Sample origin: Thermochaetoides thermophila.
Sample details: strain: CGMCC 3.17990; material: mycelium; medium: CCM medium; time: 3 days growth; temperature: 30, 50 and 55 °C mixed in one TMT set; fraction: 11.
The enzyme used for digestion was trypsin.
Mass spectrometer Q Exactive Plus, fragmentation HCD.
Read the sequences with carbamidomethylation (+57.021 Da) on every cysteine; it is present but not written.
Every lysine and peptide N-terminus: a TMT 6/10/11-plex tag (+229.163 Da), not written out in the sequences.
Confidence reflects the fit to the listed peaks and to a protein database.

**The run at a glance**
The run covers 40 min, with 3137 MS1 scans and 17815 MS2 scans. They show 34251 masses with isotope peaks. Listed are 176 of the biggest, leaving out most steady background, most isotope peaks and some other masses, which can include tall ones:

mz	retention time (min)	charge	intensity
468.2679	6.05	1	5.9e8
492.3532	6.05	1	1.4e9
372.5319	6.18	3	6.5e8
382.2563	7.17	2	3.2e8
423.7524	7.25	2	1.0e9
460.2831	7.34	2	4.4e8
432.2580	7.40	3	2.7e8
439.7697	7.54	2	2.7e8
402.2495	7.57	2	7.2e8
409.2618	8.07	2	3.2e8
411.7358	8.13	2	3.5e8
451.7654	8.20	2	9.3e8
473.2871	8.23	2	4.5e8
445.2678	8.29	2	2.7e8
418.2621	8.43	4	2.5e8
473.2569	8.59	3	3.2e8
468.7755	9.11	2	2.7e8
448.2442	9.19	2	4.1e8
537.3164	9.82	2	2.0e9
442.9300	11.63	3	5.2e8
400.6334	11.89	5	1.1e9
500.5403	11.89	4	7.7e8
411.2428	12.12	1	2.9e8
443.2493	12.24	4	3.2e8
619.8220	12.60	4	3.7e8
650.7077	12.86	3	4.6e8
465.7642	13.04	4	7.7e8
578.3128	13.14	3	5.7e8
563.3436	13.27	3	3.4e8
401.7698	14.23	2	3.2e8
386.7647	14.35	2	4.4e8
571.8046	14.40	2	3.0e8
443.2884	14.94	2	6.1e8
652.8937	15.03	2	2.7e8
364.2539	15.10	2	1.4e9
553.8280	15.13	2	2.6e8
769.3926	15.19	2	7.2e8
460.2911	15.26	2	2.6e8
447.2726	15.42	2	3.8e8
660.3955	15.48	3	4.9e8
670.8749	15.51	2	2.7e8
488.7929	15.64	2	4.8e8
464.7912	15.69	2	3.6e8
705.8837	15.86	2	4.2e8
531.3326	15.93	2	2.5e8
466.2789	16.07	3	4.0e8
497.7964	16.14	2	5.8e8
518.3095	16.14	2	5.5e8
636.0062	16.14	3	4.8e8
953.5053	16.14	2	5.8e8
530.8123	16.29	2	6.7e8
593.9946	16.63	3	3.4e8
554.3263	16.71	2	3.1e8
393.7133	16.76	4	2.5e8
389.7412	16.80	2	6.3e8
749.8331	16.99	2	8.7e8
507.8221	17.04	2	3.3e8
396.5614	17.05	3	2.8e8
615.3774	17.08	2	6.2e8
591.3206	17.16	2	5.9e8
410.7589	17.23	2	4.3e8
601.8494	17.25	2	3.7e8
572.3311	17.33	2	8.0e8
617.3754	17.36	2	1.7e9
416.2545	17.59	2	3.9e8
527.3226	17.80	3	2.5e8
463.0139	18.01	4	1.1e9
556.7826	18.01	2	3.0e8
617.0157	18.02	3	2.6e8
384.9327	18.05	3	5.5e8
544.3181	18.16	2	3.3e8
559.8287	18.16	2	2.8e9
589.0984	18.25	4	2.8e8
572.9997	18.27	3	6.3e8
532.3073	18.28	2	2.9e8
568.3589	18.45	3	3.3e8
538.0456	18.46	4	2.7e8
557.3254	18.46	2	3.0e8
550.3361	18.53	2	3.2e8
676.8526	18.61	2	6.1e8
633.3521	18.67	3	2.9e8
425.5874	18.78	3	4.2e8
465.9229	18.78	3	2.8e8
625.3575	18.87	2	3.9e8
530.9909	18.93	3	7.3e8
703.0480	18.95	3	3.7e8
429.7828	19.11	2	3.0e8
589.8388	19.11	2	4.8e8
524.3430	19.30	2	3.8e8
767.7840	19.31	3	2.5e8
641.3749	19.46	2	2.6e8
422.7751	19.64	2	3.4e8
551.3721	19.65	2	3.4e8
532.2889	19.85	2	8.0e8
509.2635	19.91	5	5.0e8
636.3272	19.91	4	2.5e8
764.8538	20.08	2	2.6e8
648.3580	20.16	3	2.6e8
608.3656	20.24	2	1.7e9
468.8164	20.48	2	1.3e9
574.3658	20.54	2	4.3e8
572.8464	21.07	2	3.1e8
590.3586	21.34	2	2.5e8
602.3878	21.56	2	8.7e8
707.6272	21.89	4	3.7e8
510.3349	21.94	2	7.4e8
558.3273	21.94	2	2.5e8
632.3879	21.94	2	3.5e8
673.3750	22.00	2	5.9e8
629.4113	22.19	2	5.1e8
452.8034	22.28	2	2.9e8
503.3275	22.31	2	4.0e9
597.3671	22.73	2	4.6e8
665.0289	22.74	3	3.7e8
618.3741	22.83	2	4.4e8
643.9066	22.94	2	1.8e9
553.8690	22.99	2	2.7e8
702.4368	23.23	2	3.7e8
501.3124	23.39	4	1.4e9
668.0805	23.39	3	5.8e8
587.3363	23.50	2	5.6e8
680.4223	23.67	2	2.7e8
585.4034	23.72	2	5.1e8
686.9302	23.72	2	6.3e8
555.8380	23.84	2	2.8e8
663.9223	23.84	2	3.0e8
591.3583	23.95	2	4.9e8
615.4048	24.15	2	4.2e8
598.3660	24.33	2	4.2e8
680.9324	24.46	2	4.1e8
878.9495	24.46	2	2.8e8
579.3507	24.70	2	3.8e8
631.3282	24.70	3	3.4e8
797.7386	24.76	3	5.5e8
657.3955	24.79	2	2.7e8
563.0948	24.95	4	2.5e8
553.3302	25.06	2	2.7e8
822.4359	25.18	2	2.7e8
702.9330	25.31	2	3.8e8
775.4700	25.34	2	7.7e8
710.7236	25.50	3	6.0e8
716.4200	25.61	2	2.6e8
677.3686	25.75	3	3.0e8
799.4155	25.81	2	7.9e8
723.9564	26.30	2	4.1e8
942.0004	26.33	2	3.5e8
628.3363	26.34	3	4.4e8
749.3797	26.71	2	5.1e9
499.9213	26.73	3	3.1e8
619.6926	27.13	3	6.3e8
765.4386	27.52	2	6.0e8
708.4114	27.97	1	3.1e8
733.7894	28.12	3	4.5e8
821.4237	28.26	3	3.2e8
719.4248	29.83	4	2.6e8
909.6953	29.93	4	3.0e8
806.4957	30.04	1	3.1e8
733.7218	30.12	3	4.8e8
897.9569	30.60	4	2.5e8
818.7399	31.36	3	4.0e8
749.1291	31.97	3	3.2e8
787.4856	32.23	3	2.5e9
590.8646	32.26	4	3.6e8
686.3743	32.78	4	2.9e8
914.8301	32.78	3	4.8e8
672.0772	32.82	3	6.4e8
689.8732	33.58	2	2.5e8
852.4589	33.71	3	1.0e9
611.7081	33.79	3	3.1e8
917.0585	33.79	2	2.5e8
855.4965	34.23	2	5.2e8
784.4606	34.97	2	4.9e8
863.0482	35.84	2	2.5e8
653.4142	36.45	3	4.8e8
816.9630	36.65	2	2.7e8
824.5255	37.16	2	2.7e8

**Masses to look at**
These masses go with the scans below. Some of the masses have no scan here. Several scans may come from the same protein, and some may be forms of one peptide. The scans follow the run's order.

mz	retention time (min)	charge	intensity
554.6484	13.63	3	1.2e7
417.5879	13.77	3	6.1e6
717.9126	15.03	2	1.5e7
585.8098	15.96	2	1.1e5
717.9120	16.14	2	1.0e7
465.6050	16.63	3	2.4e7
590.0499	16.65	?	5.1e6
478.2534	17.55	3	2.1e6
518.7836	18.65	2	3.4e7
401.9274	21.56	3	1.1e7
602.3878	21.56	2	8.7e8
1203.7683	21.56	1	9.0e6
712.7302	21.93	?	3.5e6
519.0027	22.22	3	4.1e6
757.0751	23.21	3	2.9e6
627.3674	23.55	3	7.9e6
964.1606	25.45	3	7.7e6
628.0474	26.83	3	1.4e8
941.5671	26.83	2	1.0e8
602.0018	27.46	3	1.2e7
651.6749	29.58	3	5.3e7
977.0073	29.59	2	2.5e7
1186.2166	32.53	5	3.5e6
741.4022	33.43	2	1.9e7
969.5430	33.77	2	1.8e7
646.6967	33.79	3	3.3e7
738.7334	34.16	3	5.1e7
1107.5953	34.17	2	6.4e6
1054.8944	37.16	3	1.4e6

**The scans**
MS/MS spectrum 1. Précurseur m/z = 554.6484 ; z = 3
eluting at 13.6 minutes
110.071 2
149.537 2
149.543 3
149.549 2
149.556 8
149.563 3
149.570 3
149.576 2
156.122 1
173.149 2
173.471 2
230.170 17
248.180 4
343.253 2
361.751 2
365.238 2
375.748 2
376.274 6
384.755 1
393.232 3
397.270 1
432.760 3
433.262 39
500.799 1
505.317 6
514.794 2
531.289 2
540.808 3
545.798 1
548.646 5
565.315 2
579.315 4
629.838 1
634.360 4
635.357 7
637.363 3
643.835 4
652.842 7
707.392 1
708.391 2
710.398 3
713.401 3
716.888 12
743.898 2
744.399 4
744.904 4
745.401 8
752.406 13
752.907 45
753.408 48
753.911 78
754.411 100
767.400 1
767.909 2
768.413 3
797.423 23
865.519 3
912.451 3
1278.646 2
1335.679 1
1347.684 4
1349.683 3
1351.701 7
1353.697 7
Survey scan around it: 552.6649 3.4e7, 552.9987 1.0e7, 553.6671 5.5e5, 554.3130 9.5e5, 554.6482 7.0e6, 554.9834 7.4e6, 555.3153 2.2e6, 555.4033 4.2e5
Candidate: YKDYEEK, probability 99%
From: Putative farnesyl pyrophosphate protein (CTHT_0028580, G0S7R8, Chaetomium thermophilum)
Identified fragments:
mz,ion
376.274,y1
505.317,y2
634.360,y3
797.423,y4
912.451,y5
635.357,y6++
393.232,b1
375.748,b2++
865.519,b3
433.262,b3++
514.794,b4++
579.315,b5++
643.835,b6++
365.238,a1
548.646,prec-H2O+++
230.170,intact tag

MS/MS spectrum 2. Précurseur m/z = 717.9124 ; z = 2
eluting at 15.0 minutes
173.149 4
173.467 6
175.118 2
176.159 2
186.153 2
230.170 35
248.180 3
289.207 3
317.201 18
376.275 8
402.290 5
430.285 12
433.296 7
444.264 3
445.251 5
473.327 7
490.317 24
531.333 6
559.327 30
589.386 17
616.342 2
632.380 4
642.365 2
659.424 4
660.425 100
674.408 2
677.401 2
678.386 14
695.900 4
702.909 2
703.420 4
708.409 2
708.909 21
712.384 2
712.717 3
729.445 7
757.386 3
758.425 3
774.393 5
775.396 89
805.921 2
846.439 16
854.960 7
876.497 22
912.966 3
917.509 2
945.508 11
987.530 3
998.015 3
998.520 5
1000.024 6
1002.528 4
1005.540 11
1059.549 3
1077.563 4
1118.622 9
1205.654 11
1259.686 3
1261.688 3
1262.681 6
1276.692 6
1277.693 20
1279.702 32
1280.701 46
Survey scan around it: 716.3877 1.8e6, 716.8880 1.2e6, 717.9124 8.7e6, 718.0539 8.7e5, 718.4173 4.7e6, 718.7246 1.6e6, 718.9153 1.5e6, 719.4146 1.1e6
Candidate: SLETN[Deamidated]AVGGK, probability 99%
From: Putative farnesyl pyrophosphate protein (CTHT_0028580, G0S7R8, Chaetomium thermophilum)
Identified fragments:
mz,ion
376.275,y1
433.296,y2
490.317,y3
589.386,y4
660.425,y5
876.497,y7
1005.540,y8
1118.622,y9
317.201,b1
430.285,b2
559.327,b3
775.396,b5
846.439,b6
945.508,b7
1002.528,b8
1059.549,b9
758.425,y6-NH3
987.530,y8-H2O
642.365,b4-H2O
757.386,b5-H2O
289.207,a1
402.290,a2
531.333,a3
917.509,a7
708.909,prec-H2O++
230.170,intact tag

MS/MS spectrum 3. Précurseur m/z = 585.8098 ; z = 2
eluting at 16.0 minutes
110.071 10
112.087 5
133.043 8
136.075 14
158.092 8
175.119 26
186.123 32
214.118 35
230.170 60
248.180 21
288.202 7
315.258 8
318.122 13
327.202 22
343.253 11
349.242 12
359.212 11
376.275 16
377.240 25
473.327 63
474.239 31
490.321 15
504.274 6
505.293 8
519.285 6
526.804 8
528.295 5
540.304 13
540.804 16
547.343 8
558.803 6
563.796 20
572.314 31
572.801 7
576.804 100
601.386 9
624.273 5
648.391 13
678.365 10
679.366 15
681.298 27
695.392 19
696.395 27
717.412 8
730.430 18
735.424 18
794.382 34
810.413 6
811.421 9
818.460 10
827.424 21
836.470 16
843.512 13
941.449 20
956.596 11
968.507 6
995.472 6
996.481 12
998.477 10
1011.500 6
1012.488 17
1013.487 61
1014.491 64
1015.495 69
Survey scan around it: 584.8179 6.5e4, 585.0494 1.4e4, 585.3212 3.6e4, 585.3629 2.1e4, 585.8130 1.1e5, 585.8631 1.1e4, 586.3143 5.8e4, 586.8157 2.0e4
Candidate: FIGTSTCR, probability 99%
From: Myosin-1 (CTHT_0058670, G0SCX1, Chaetomium thermophilum)
Identified fragments:
mz,ion
175.119,y1
624.273,y5
681.298,y6
794.382,y7
377.240,b1
490.321,b2
547.343,b3
648.391,b4
735.424,b5
836.470,b6
158.092,y1-NH3
318.122,y2-NH3
717.412,b5-H2O
818.460,b6-H2O
349.242,a1
576.804,prec-H2O++
112.087,Imm-R-NH3
133.043,Imm-C(cam)
230.170,intact tag

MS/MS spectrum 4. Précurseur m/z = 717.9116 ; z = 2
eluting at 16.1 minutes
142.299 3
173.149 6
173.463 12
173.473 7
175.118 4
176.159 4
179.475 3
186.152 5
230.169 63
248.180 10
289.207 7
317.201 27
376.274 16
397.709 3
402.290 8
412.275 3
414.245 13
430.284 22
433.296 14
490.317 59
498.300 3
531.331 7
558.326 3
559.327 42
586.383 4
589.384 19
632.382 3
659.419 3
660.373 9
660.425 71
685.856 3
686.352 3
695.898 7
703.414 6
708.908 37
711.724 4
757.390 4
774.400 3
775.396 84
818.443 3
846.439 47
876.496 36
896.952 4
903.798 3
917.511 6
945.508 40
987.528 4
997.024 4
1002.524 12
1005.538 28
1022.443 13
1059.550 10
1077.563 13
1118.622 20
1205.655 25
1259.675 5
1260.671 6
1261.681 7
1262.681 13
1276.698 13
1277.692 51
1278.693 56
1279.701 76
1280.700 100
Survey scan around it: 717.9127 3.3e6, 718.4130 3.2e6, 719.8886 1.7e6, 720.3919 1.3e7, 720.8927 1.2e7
The same precursor as scan 2. Recurring here: scan 2's y1, y2, y3, y4, y5, y7, y8 and y9.
Candidate: SLETN[Deamidated]AVGGK, probability 99%
From: Putative farnesyl pyrophosphate protein (CTHT_0028580, G0S7R8, Chaetomium thermophilum)
Identified fragments:
mz,ion
376.274,y1
433.296,y2
490.317,y3
589.384,y4
660.425,y5
876.496,y7
1005.538,y8
1118.622,y9
317.201,b1
430.284,b2
559.327,b3
660.373,b4
775.396,b5
846.439,b6
945.508,b7
1002.524,b8
1059.550,b9
987.528,y8-H2O
412.275,b2-H2O
757.390,b5-H2O
289.207,a1
402.290,a2
531.331,a3
632.382,a4
818.443,a6
917.511,a7
708.908,prec-H2O++
230.169,intact tag

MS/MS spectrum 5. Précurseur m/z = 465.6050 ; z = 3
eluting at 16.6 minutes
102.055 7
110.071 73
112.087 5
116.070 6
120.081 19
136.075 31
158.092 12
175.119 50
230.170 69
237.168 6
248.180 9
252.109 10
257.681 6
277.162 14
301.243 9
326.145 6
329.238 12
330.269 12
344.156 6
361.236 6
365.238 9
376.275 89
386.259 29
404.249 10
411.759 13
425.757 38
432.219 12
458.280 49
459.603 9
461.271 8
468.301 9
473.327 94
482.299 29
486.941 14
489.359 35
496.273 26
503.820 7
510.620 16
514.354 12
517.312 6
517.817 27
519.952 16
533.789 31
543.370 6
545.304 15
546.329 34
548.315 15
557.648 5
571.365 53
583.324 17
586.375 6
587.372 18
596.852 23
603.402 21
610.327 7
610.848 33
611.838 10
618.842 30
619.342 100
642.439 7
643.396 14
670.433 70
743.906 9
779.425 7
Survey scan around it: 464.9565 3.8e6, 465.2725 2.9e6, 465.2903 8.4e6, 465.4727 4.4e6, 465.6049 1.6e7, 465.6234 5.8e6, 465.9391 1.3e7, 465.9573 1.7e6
Candidate: no peptide assigned

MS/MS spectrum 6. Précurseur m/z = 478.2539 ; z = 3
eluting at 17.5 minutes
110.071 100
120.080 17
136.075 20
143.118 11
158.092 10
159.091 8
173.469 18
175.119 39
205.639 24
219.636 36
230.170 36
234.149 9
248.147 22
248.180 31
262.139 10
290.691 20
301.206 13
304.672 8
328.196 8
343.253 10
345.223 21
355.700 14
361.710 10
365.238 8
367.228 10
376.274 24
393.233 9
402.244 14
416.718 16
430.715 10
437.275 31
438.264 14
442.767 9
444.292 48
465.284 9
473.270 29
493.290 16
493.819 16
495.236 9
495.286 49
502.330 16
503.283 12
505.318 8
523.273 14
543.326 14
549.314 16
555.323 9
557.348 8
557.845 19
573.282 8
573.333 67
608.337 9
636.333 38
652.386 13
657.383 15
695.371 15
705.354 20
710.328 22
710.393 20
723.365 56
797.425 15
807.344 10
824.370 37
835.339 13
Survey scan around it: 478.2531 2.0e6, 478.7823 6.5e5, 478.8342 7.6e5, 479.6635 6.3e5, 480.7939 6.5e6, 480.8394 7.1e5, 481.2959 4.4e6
Candidate: GWYSHEVGLR, probability 99%
From: tRNA (guanine(26)-N(2))-dimethyltransferase (CTHT_0038300, G0S8J4, Chaetomium thermophilum)
Identified fragments:
mz,ion
175.119,y1
345.223,y3
444.292,y4
573.333,y5
710.393,y6
355.700,y6++
797.425,y7
473.270,b2
636.333,b3
723.365,b4
430.715,b5++
495.236,b6++
573.282,b8++
158.092,y1-NH3
328.196,y3-NH3
555.323,y5-H2O
705.354,b4-H2O
608.337,a3
695.371,a4
110.071,Imm-H
136.075,Imm-Y
159.091,Imm-W
230.170,intact tag

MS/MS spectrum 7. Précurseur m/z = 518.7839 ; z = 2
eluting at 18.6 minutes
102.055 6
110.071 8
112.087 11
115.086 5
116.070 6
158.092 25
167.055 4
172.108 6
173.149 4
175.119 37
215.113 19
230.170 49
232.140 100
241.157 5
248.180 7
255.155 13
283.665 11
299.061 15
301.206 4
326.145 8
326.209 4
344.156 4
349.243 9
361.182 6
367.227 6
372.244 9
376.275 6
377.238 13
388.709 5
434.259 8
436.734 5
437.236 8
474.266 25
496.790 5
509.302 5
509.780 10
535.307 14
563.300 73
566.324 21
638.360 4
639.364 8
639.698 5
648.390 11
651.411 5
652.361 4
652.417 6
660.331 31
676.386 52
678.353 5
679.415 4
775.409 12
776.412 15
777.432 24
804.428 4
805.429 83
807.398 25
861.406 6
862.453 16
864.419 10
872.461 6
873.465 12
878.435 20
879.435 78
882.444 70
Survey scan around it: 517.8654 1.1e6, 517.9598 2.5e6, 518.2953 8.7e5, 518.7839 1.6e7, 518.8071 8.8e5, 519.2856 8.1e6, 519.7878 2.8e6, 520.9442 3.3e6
Candidate: FGELEGR, probability 99%
From: aspartyl aminopeptidase (CTHT_0070450, G0SHL4, Chaetomium thermophilum)
Identified fragments:
mz,ion
175.119,y1
232.140,y2
361.182,y3
474.266,y4
660.331,y6
377.238,b1
434.259,b2
563.300,b3
676.386,b4
805.429,b5
862.453,b6
158.092,y1-NH3
215.113,y2-NH3
344.156,y3-NH3
349.243,a1
535.307,a3
648.390,a4
777.432,a5
509.780,prec-H2O++
102.055,Imm-E
112.087,Imm-R-NH3
230.170,intact tag
Probable second peptide in the scan: AAHGIPPDFLQR (3+, m/z 517.62): b2 372.244, b3 509.302, b4 566.324, y5 678.353, y6 775.409, y7 872.461

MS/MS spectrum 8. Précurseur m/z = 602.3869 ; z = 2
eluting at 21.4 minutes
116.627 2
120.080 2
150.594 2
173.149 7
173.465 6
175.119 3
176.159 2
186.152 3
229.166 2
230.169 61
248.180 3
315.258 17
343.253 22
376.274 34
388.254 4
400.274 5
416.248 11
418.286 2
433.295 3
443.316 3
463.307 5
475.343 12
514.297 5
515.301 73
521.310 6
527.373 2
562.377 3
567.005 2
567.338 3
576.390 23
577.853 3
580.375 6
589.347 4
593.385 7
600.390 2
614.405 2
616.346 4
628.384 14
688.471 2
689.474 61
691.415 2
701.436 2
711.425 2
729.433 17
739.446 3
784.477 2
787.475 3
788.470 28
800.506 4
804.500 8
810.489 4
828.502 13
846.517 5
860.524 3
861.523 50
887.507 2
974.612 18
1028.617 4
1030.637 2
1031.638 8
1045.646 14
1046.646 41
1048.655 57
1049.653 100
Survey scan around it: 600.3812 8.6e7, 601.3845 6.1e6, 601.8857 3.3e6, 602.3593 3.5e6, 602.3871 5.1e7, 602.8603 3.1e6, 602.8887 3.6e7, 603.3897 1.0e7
Candidate: IGDITVK, probability 99%
From: Aspartic-type endopeptidase-like protein (CTHT_0016370, G0S288, Chaetomium thermophilum)
Identified fragments:
mz,ion
376.274,y1
475.343,y2
576.390,y3
689.474,y4
804.500,y5
861.523,y6
343.253,b1
400.274,b2
515.301,b3
628.384,b4
729.433,b5
828.502,b6
787.475,y5-NH3
711.425,b5-H2O
810.489,b6-H2O
315.258,a1
600.390,a4
701.436,a5
800.506,a6
593.385,prec-H2O++
230.169,intact tag

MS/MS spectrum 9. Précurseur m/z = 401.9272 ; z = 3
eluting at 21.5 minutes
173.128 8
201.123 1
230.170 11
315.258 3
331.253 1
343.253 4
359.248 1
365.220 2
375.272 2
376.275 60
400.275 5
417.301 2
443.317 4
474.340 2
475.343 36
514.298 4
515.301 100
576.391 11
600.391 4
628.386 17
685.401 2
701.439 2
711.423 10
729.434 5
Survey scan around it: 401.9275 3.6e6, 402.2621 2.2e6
The same neutral mass as scan 8, in a different charge state and at about the same time. Shared peaks include that scan's b1, b2, b3, b4, b5, y1, y2 and y3.
Candidate: IGDITVK, probability 98%
From: Aspartic-type endopeptidase-like protein (CTHT_0016370, G0S288, Chaetomium thermophilum)
Identified fragments:
mz,ion
376.275,y1
475.343,y2
576.391,y3
343.253,b1
400.275,b2
515.301,b3
628.386,b4
729.434,b5
359.248,y1-NH3
711.423,b5-H2O
315.258,a1
600.391,a4
701.439,a5
173.128,internal TV-CO
201.123,internal TV
230.170,intact tag

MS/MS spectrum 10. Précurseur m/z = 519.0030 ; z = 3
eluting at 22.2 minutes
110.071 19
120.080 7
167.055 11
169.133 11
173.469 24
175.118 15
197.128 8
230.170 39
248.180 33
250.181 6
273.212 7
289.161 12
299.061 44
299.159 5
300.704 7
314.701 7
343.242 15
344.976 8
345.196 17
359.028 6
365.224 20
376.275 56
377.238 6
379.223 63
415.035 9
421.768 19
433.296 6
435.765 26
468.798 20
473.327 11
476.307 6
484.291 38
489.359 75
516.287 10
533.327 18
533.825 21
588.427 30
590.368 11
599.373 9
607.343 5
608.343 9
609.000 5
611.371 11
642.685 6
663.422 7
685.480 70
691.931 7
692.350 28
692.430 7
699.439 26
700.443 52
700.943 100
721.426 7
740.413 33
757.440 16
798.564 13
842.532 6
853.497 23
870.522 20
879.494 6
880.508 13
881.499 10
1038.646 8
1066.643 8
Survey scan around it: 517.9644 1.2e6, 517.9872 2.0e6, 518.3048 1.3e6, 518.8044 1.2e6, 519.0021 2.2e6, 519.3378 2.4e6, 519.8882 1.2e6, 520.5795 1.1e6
Candidate: LREELPVLK, probability 99%
From: alpha-1,3-glucan synthase (CTHT_0020670, G0S3E0, Chaetomium thermophilum)
Identified fragments:
mz,ion
376.275,y1
489.359,y2
588.427,y3
685.480,y4
343.242,y4++
798.564,y5
250.181,b2++
314.701,b3++
757.440,b4
379.223,b4++
870.522,b5
435.765,b5++
484.291,b6++
1066.643,b7
533.825,b7++
590.368,b8++
1038.646,y7-H2O
611.371,b3-NH3
740.413,b4-NH3
853.497,b5-NH3
842.532,a5
169.133,internal PV-CO
197.128,internal PV
230.170,intact tag

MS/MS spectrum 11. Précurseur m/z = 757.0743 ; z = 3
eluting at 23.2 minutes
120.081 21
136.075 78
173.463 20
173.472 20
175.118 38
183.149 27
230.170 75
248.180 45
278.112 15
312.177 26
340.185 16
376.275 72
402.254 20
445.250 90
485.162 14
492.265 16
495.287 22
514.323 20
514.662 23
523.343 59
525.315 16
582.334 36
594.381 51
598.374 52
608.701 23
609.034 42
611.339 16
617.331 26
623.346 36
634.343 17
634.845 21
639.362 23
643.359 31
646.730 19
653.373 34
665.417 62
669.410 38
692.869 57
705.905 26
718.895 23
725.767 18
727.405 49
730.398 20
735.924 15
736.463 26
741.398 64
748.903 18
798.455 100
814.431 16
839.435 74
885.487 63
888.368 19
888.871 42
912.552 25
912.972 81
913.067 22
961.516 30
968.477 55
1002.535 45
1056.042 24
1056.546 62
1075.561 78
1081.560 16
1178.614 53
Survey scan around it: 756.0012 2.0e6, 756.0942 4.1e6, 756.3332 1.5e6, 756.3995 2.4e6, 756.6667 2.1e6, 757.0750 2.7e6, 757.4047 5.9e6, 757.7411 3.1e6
Candidate: GQVELEPERPFVVDVGGGR, probability 90%
From: O-methyltransferase-like protein (CTHT_0039970, G0S8Q5, Chaetomium thermophilum)
Identified fragments:
mz,ion
175.118,y1
445.250,y5
1002.535,y10
692.869,y13++
514.323,b3
643.359,b4
885.487,b6
634.343,b9++
340.185,internal LEP
120.081,Imm-F
230.170,intact tag
634.845,b9++ isotope

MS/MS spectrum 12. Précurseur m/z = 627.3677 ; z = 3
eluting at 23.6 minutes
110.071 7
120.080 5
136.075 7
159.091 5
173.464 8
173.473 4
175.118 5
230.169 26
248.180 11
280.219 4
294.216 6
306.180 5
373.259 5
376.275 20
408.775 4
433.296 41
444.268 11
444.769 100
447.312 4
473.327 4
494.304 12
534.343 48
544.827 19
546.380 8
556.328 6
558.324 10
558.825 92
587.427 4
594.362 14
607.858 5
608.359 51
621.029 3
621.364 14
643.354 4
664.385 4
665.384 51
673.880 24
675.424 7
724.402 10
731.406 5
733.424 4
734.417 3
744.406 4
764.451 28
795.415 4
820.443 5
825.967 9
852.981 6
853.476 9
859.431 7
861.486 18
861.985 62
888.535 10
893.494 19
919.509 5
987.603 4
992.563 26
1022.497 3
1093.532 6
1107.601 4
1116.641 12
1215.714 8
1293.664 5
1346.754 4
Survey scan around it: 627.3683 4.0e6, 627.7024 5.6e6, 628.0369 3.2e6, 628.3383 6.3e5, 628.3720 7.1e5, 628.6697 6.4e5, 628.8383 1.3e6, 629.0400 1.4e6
Candidate: KWDVEVMTGK, probability 99%
From: Trehalose-6-phosphate synthase-like protein (CTHT_0049680, G0SBC0, Chaetomium thermophilum)
Identified fragments:
mz,ion
376.275,y1
433.296,y2
534.343,y3
665.384,y4
764.451,y5
893.494,y6
992.563,y7
1293.664,y9
587.427,b1
294.216,b1++
888.535,b3
444.769,b3++
987.603,b4
494.304,b4++
1116.641,b5
558.825,b5++
1215.714,b6
608.359,b6++
1346.754,b7
673.880,b7++
724.402,b8++
744.406,b9-NH3++
621.364,prec-H2O+++
159.091,Imm-W
230.169,intact tag

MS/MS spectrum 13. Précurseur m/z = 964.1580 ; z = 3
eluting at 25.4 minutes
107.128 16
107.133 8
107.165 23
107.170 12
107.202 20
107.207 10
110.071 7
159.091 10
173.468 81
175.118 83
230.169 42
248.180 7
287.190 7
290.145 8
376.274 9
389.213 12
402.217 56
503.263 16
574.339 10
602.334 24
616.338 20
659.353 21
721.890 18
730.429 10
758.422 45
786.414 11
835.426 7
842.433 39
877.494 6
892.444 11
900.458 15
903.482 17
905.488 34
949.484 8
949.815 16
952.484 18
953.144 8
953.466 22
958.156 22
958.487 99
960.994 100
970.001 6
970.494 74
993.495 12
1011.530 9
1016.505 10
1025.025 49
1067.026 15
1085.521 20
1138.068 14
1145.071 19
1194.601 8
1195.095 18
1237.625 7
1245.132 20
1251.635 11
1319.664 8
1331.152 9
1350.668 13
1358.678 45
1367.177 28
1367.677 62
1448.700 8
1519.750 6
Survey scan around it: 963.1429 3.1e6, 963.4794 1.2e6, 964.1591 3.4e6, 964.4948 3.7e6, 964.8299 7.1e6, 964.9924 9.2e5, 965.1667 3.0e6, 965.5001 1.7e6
Candidate: GDTVGVFWNNEKDQPENIVDR, probability 99%
From: Eukaryotic translation initiation factor 3 subunit B (PRT1, G0RXS6, Chaetomium thermophilum)
Identified fragments:
mz,ion
175.118,y1
290.145,y2
389.213,y3
616.338,y5
842.433,y7
970.494,y8
1085.521,y9
721.890,y10++
786.414,y11++
900.458,y13++
993.495,y14++
1067.026,y15++
1145.071,y17++
1194.601,y18++
1245.132,y19++
287.190,b1
402.217,b2
503.263,b3
602.334,b4
659.353,b5
758.422,b6
905.488,b7
1319.664,b10
1448.700,b11
903.482,b12++
960.994,b13++
1025.025,b14++
1138.068,b16++
1195.095,b17++
1251.635,b18++
1358.678,b20++
952.484,y8-H2O
953.466,y8-NH3
1016.505,b14-NH3++
574.339,a4
730.429,a6
877.494,a7
958.156,prec-H2O+++
958.487,prec-NH3+++
159.091,Imm-W
230.169,intact tag

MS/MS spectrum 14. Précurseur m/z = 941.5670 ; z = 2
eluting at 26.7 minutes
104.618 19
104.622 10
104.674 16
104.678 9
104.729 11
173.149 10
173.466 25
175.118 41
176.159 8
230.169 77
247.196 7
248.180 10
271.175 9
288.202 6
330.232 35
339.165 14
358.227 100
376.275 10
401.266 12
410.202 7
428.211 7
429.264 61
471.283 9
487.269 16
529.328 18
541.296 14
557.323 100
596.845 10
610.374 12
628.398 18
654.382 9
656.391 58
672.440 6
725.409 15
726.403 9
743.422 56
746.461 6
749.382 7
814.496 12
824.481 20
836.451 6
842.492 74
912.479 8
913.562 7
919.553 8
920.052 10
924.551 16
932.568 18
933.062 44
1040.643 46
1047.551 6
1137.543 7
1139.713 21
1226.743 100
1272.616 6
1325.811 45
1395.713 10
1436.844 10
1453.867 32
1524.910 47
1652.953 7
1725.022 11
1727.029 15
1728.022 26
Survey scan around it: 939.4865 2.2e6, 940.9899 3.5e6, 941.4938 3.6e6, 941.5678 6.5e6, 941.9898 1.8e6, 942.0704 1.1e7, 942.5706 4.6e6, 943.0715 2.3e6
Candidate: QAQVSVVPTASALIIR, probability 99%
From: 60S ribosomal protein L12-like protein (CTHT_0066380, G0SGH8, Chaetomium thermophilum)
Identified fragments:
mz,ion
175.118,y1
288.202,y2
672.440,y6
1040.643,y10
1139.713,y11
1226.743,y12
1325.811,y13
1453.867,y14
1524.910,y15
358.227,b1
429.264,b2
557.323,b3
656.391,b4
743.422,b5
842.492,b6
271.175,y2-NH3
1436.844,y14-NH3
725.409,b5-H2O
726.403,b5-NH3
824.481,b6-H2O
330.232,a1
401.266,a2
529.328,a3
628.398,a4
814.496,a6
932.568,prec-H2O++
933.062,prec-NH3++
428.211,internal PTASA
541.296,internal PTASAL
230.169,intact tag
Probable second peptide in the scan: TFCVVADDLQEK (2+, m/z 942.00): y1 376.275, y4 746.461, b5 836.451, y7 1047.551, b8 1137.543

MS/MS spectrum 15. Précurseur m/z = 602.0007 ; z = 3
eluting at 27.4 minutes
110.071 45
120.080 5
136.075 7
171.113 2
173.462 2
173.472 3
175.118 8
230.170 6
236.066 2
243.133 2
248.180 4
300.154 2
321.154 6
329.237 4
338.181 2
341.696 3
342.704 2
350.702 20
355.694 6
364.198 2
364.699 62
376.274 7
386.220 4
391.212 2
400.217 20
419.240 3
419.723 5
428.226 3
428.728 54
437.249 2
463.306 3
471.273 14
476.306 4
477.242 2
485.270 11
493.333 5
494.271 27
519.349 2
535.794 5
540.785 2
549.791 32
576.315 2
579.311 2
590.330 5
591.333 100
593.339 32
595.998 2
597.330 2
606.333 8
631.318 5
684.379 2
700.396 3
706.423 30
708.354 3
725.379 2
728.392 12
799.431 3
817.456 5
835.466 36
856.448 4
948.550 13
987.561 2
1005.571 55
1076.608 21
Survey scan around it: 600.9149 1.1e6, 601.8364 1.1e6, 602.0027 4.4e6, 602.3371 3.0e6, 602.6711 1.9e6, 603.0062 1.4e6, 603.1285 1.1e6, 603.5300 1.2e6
Candidate: VFDHAGLELVGVYR, probability 99%
From: O-methyltransferase-like protein (CTHT_0039970, G0S8Q5, Chaetomium thermophilum)
Identified fragments:
mz,ion
175.118,y1
338.181,y2
437.249,y3
494.271,y4
593.339,y5
706.423,y6
835.466,y7
948.550,y8
1005.571,y9
1076.608,y10
329.237,b1
476.306,b2
591.333,b3
728.392,b4
364.699,b4++
799.431,b5
400.217,b5++
856.448,b6
428.728,b6++
485.270,b7++
549.791,b8++
606.333,b9++
684.379,b11++
321.154,y2-NH3
419.240,y3-H2O
477.242,y4-NH3
576.315,y5-NH3
817.456,y7-H2O
987.561,y9-H2O
355.694,b4-H2O++
391.212,b5-H2O++
419.723,b6-H2O++
540.785,b8-H2O++
597.330,b9-H2O++
700.396,a4
595.998,prec-H2O+++
171.113,internal GL
243.133,internal LE
300.154,internal GLE
110.071,Imm-H
120.080,Imm-F
136.075,Imm-Y
230.170,intact tag

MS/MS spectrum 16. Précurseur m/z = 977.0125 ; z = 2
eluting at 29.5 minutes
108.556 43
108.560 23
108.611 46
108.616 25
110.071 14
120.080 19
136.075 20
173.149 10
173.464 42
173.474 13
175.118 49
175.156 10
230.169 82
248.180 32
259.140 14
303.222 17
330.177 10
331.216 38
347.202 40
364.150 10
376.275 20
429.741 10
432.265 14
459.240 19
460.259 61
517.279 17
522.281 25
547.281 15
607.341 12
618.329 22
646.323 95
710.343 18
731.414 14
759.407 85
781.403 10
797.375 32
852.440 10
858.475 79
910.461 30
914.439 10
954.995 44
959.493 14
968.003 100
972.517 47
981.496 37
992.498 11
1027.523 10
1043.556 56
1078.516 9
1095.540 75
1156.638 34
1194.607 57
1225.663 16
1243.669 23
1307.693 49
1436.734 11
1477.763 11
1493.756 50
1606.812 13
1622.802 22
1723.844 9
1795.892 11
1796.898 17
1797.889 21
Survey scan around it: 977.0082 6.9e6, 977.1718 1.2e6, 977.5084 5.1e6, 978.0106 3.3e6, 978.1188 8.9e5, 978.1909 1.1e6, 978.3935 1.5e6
Candidate: TEGELVNALSYAEATR, probability 99%
From: Mitochondrial import receptor subunit-like protein (CTHT_0062880, G0SE88, Chaetomium thermophilum)
Identified fragments:
mz,ion
175.118,y1
347.202,y3
547.281,y5
710.343,y6
797.375,y7
910.461,y8
981.496,y9
1095.540,y10
1194.607,y11
1307.693,y12
1436.734,y13
1493.756,y14
1622.802,y15
331.216,b1
460.259,b2
517.279,b3
646.323,b4
759.407,b5
858.475,b6
972.517,b7
1043.556,b8
1156.638,b9
1243.669,b10
1477.763,b12
1606.812,b13
259.140,y2-NH3
330.177,y3-NH3
1078.516,y10-NH3
1225.663,b10-H2O
303.222,a1
432.265,a2
618.329,a4
731.414,a5
968.003,prec-H2O++
364.150,internal YAE
136.075,Imm-Y
230.169,intact tag

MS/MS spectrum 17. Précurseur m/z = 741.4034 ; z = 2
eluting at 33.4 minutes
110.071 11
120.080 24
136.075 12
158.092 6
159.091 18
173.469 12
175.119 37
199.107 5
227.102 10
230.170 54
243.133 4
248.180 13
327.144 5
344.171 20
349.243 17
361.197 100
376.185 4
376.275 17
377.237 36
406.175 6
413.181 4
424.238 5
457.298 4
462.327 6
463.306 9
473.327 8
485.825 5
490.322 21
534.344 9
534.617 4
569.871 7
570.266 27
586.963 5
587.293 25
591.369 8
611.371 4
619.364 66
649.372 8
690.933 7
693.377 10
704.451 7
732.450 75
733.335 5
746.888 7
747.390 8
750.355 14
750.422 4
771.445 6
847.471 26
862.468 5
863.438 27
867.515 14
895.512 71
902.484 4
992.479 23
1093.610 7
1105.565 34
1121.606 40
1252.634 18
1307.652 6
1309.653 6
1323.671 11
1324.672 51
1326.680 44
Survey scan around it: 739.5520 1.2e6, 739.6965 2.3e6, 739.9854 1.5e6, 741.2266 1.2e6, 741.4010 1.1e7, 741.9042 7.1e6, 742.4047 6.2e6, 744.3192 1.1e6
Candidate: FLELYPEWR, probability 99%
From: Trehalose-6-phosphate synthase-like protein (CTHT_0049680, G0SBC0, Chaetomium thermophilum)
Identified fragments:
mz,ion
175.119,y1
361.197,y2
587.293,y4
750.355,y5
863.438,y6
992.479,y7
1105.565,y8
377.237,b1
490.322,b2
619.364,b3
732.450,b4
895.512,b5
1121.606,b7
158.092,y1-NH3
344.171,y2-NH3
570.266,y4-NH3
733.335,y5-NH3
349.243,a1
462.327,a2
591.369,a3
704.451,a4
867.515,a5
1093.610,a7
199.107,internal PE-CO
227.102,internal PE
243.133,internal LE
413.181,internal PEW
120.080,Imm-F
136.075,Imm-Y
159.091,Imm-W
230.170,intact tag

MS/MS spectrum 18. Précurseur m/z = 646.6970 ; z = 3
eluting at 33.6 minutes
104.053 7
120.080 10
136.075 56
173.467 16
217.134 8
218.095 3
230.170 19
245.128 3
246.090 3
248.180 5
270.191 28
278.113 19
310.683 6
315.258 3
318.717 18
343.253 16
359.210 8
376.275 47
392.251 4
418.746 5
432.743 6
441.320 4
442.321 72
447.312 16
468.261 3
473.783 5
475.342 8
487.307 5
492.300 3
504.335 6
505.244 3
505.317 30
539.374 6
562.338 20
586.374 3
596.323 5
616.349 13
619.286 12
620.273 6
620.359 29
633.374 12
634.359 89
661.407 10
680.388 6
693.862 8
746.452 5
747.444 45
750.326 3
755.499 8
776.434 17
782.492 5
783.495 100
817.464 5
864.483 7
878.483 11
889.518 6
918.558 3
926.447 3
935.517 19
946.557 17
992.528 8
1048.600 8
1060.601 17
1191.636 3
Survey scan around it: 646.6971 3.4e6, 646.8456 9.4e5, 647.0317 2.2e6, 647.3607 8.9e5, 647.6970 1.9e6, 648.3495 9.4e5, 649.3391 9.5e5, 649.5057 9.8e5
Candidate: IVPPFYNMIEQ[Deamidated]K, probability 99%
From: Aspartic-type endopeptidase-like protein (CTHT_0016370, G0S288, Chaetomium thermophilum)
Identified fragments:
mz,ion
376.275,y1
505.317,y2
634.359,y3
747.444,y4
878.483,y5
992.528,y6
343.253,b1
442.321,b2
539.374,b3
783.495,b5
946.557,b6
1060.601,b7
1191.636,b8
487.307,y2-H2O
616.349,y3-H2O
315.258,a1
755.499,a5
918.558,a6
217.134,internal PF-CO
218.095,internal NM-CO
245.128,internal PF
246.090,internal NM
278.113,internal YN
505.244,internal PPFY
619.286,internal PPFYN
750.326,internal PPFYNM
104.053,Imm-M
120.080,Imm-F
136.075,Imm-Y
230.170,intact tag

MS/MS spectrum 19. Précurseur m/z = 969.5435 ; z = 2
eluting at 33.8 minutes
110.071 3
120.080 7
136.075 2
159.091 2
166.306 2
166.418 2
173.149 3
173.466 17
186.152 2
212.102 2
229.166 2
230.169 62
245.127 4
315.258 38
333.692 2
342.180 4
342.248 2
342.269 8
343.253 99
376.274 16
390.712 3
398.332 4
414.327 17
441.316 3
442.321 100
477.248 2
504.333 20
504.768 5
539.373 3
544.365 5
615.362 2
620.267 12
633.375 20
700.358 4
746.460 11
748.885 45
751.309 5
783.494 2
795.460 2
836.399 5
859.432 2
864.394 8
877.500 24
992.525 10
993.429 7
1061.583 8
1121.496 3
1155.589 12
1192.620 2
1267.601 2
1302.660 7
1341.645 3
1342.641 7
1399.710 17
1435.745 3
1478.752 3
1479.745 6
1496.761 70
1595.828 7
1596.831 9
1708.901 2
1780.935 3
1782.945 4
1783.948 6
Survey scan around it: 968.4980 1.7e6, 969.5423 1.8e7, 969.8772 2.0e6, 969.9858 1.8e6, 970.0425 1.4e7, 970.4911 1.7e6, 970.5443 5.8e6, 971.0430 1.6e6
Same neutral mass as scan 18, in a different charge state and at about the same time. A modification may sit on another residue here, which would move the fragments between the two sites. The peaks in common include that scan's b1, b2, b3, b5, y1 and y6.
Candidate: IVPPFYN[Deamidated]MIEQK, probability 99%
From: Aspartic-type endopeptidase-like protein (CTHT_0016370, G0S288, Chaetomium thermophilum)
Identified fragments:
mz,ion
376.274,y1
504.333,y2
633.375,y3
746.460,y4
877.500,y5
992.525,y6
1155.589,y7
1302.660,y8
1399.710,y9
700.358,y9++
1496.761,y10
748.885,y10++
1595.828,y11
343.253,b1
442.321,b2
539.373,b3
783.494,b5
1061.583,b7
1192.620,b8
615.362,y3-H2O
1478.752,y10-H2O
1479.745,y10-NH3
315.258,a1
414.327,a2
245.127,internal PF
342.180,internal PPF
620.267,internal PPFYN[Deamidated]
751.309,internal PPFYN[Deamidated]M
120.080,Imm-F
136.075,Imm-Y
230.169,intact tag
1596.831,y11 isotope

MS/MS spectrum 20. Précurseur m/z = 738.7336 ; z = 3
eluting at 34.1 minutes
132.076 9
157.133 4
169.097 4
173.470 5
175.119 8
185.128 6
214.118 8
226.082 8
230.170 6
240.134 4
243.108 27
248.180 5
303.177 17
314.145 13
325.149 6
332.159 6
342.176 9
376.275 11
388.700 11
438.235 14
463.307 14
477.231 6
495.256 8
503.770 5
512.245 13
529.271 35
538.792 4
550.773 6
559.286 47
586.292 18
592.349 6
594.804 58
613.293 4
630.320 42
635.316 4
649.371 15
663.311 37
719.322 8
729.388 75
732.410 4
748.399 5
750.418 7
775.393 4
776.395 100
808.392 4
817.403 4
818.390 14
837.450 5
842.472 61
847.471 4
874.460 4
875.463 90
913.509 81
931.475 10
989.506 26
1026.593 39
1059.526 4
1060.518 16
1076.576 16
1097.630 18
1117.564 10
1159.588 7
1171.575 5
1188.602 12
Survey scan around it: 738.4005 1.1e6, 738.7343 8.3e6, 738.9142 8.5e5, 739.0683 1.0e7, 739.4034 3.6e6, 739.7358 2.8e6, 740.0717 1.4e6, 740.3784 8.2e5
Candidate: CSWLVNQALAIVTPEQR, probability 99%
From: Putative farnesyl pyrophosphate protein (CTHT_0028580, G0S7R8, Chaetomium thermophilum)
Identified fragments:
mz,ion
175.119,y1
303.177,y2
529.271,y4
630.320,y5
729.388,y6
842.472,y7
913.509,y8
1026.593,y9
1097.630,y10
477.231,b2
663.311,b3
776.395,b4
875.463,b5
989.506,b6
1117.564,b7
1188.602,b8
512.245,y4-NH3
613.293,y5-NH3
1171.575,b8-NH3
635.316,a3
748.399,a4
847.471,a5
157.133,internal AL-CO
185.128,internal AL
214.118,internal VN
243.108,internal NQ
314.145,internal NQA
342.176,internal VNQ
230.170,intact tag

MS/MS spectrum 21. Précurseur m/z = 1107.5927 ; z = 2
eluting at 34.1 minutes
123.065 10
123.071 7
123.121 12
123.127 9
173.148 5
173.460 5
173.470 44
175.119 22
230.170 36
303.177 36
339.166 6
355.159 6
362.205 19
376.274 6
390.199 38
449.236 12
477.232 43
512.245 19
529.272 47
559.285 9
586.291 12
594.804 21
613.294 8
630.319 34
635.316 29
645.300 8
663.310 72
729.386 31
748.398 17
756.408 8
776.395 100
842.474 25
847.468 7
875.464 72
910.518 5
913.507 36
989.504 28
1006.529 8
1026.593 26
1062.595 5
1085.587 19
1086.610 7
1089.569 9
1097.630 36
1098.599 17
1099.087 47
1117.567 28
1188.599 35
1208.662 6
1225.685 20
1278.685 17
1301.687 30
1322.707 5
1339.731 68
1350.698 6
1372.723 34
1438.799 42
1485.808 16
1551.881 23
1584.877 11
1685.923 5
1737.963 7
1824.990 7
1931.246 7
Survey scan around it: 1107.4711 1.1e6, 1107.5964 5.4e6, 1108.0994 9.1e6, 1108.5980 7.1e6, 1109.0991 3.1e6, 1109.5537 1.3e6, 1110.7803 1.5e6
Same neutral mass as scan 20, in a different charge state and at about the same time. The peaks in common include that scan's y2, y4, y5, y6, y7, y8, y9 and y10.
Candidate: CSWLVNQALAIVTPEQR, probability 99%
From: Putative farnesyl pyrophosphate protein (CTHT_0028580, G0S7R8, Chaetomium thermophilum)
Identified fragments:
mz,ion
175.119,y1
303.177,y2
529.272,y4
630.319,y5
729.386,y6
842.474,y7
913.507,y8
1026.593,y9
1097.630,y10
1225.685,y11
1339.731,y12
1438.799,y13
1551.881,y14
1737.963,y15
1824.990,y16
390.199,b1
477.232,b2
663.310,b3
776.395,b4
875.464,b5
989.504,b6
1117.567,b7
1188.599,b8
1301.687,b9
1372.723,b10
1485.808,b11
1584.877,b12
1685.923,b13
512.245,y4-NH3
613.294,y5-NH3
1208.662,y11-NH3
1322.707,y12-NH3
645.300,b3-H2O
362.205,a1
449.236,a2
635.316,a3
748.398,a4
847.468,a5
1089.569,a7
1098.599,prec-H2O++
1099.087,prec-NH3++
355.159,internal PEQ
230.170,intact tag

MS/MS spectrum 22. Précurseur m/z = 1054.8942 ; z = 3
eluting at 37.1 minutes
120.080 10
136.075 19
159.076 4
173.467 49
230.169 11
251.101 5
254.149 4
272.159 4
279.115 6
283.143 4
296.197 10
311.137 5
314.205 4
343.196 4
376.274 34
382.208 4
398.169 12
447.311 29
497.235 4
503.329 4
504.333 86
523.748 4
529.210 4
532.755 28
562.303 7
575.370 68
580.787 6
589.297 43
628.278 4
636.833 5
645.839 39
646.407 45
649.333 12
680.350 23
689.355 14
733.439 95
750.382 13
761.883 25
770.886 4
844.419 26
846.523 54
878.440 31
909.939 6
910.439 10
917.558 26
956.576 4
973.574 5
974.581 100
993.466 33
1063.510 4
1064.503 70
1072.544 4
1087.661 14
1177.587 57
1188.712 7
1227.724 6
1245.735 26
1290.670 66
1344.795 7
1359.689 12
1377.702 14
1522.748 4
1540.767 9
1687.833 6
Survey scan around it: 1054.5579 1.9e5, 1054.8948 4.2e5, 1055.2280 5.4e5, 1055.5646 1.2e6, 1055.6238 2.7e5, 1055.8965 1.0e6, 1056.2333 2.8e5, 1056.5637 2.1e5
Candidate: no reliable match

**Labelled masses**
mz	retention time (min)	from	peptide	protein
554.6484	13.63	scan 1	YKDYEEK	Putative farnesyl pyrophosphate protein (G0S7R8)
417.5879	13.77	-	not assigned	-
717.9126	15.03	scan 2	SLETN[Deamidated]AVGGK	Putative farnesyl pyrophosphate protein (G0S7R8)
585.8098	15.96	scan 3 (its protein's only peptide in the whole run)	FIGTSTCR	Myosin-1 (G0SCX1) (rests on one peptide)
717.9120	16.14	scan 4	SLETN[Deamidated]AVGGK	Putative farnesyl pyrophosphate protein (G0S7R8)
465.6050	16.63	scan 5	not assigned	-
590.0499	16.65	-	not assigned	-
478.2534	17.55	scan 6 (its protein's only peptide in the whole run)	GWYSHEVGLR	tRNA (guanine(26)-N(2))-dimethyltransferase (G0S8J4) (rests on one peptide)
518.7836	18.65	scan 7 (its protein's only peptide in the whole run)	FGELEGR	aspartyl aminopeptidase (G0SHL4) (rests on one peptide)
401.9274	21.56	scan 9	IGDITVK	Aspartic-type endopeptidase-like protein (G0S288)
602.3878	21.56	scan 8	IGDITVK	Aspartic-type endopeptidase-like protein (G0S288)
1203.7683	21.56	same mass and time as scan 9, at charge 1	IGDITVK	Aspartic-type endopeptidase-like protein (G0S288)
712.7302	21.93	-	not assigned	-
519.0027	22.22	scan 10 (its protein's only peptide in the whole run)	LREELPVLK	alpha-1,3-glucan synthase (G0S3E0) (rests on one peptide)
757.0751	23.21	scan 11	GQVELEPERPFVVDVGGGR	O-methyltransferase-like protein (G0S8Q5)
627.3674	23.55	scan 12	KWDVEVMTGK	Trehalose-6-phosphate synthase-like protein (G0SBC0)
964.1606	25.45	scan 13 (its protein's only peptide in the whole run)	GDTVGVFWNNEKDQPENIVDR	PRT1 (rests on one peptide)
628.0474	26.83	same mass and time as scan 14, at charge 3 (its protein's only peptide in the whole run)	QAQVSVVPTASALIIR	60S ribosomal protein L12-like protein (G0SGH8) (rests on one peptide)
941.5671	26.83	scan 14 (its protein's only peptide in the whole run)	QAQVSVVPTASALIIR	60S ribosomal protein L12-like protein (G0SGH8) (rests on one peptide)
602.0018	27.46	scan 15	VFDHAGLELVGVYR	O-methyltransferase-like protein (G0S8Q5)
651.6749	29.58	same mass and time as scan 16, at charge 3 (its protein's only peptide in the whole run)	TEGELVNALSYAEATR	Mitochondrial import receptor subunit-like protein (G0SE88) (rests on one peptide)
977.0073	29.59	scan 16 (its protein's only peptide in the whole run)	TEGELVNALSYAEATR	Mitochondrial import receptor subunit-like protein (G0SE88) (rests on one peptide)
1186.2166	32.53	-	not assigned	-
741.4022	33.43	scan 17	FLELYPEWR	Trehalose-6-phosphate synthase-like protein (G0SBC0)
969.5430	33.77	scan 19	IVPPFYN[Deamidated]MIEQK	Aspartic-type endopeptidase-like protein (G0S288)
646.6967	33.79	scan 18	IVPPFYNMIEQ[Deamidated]K	Aspartic-type endopeptidase-like protein (G0S288)
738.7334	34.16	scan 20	CSWLVNQALAIVTPEQR	Putative farnesyl pyrophosphate protein (G0S7R8)
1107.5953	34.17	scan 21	CSWLVNQALAIVTPEQR	Putative farnesyl pyrophosphate protein (G0S7R8)
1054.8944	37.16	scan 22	not assigned	-

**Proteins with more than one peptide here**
- Scans 1, 2, 4, 20 and 21: 3 peptides of Putative farnesyl pyrophosphate protein (CTHT_0028580, G0S7R8, Chaetomium thermophilum). These scans cover residues 41-50, 259-275 and 306-312 of its 347 residues.
- Scans 8, 9, 18 and 19: 2 peptides of Aspartic-type endopeptidase-like protein (CTHT_0016370, G0S288, Chaetomium thermophilum). These scans cover residues 163-169 and 205-216 of its 396 residues.
- Scans 11 and 15: 2 peptides of O-methyltransferase-like protein (CTHT_0039970, G0S8Q5, Chaetomium thermophilum). These scans cover residues 220-238 and 370-383 of its 400 residues.
- Scans 12 and 17: 2 peptides of Trehalose-6-phosphate synthase-like protein (CTHT_0049680, G0SBC0, Chaetomium thermophilum). These scans cover residues 486-494 and 838-847 of its 971 residues.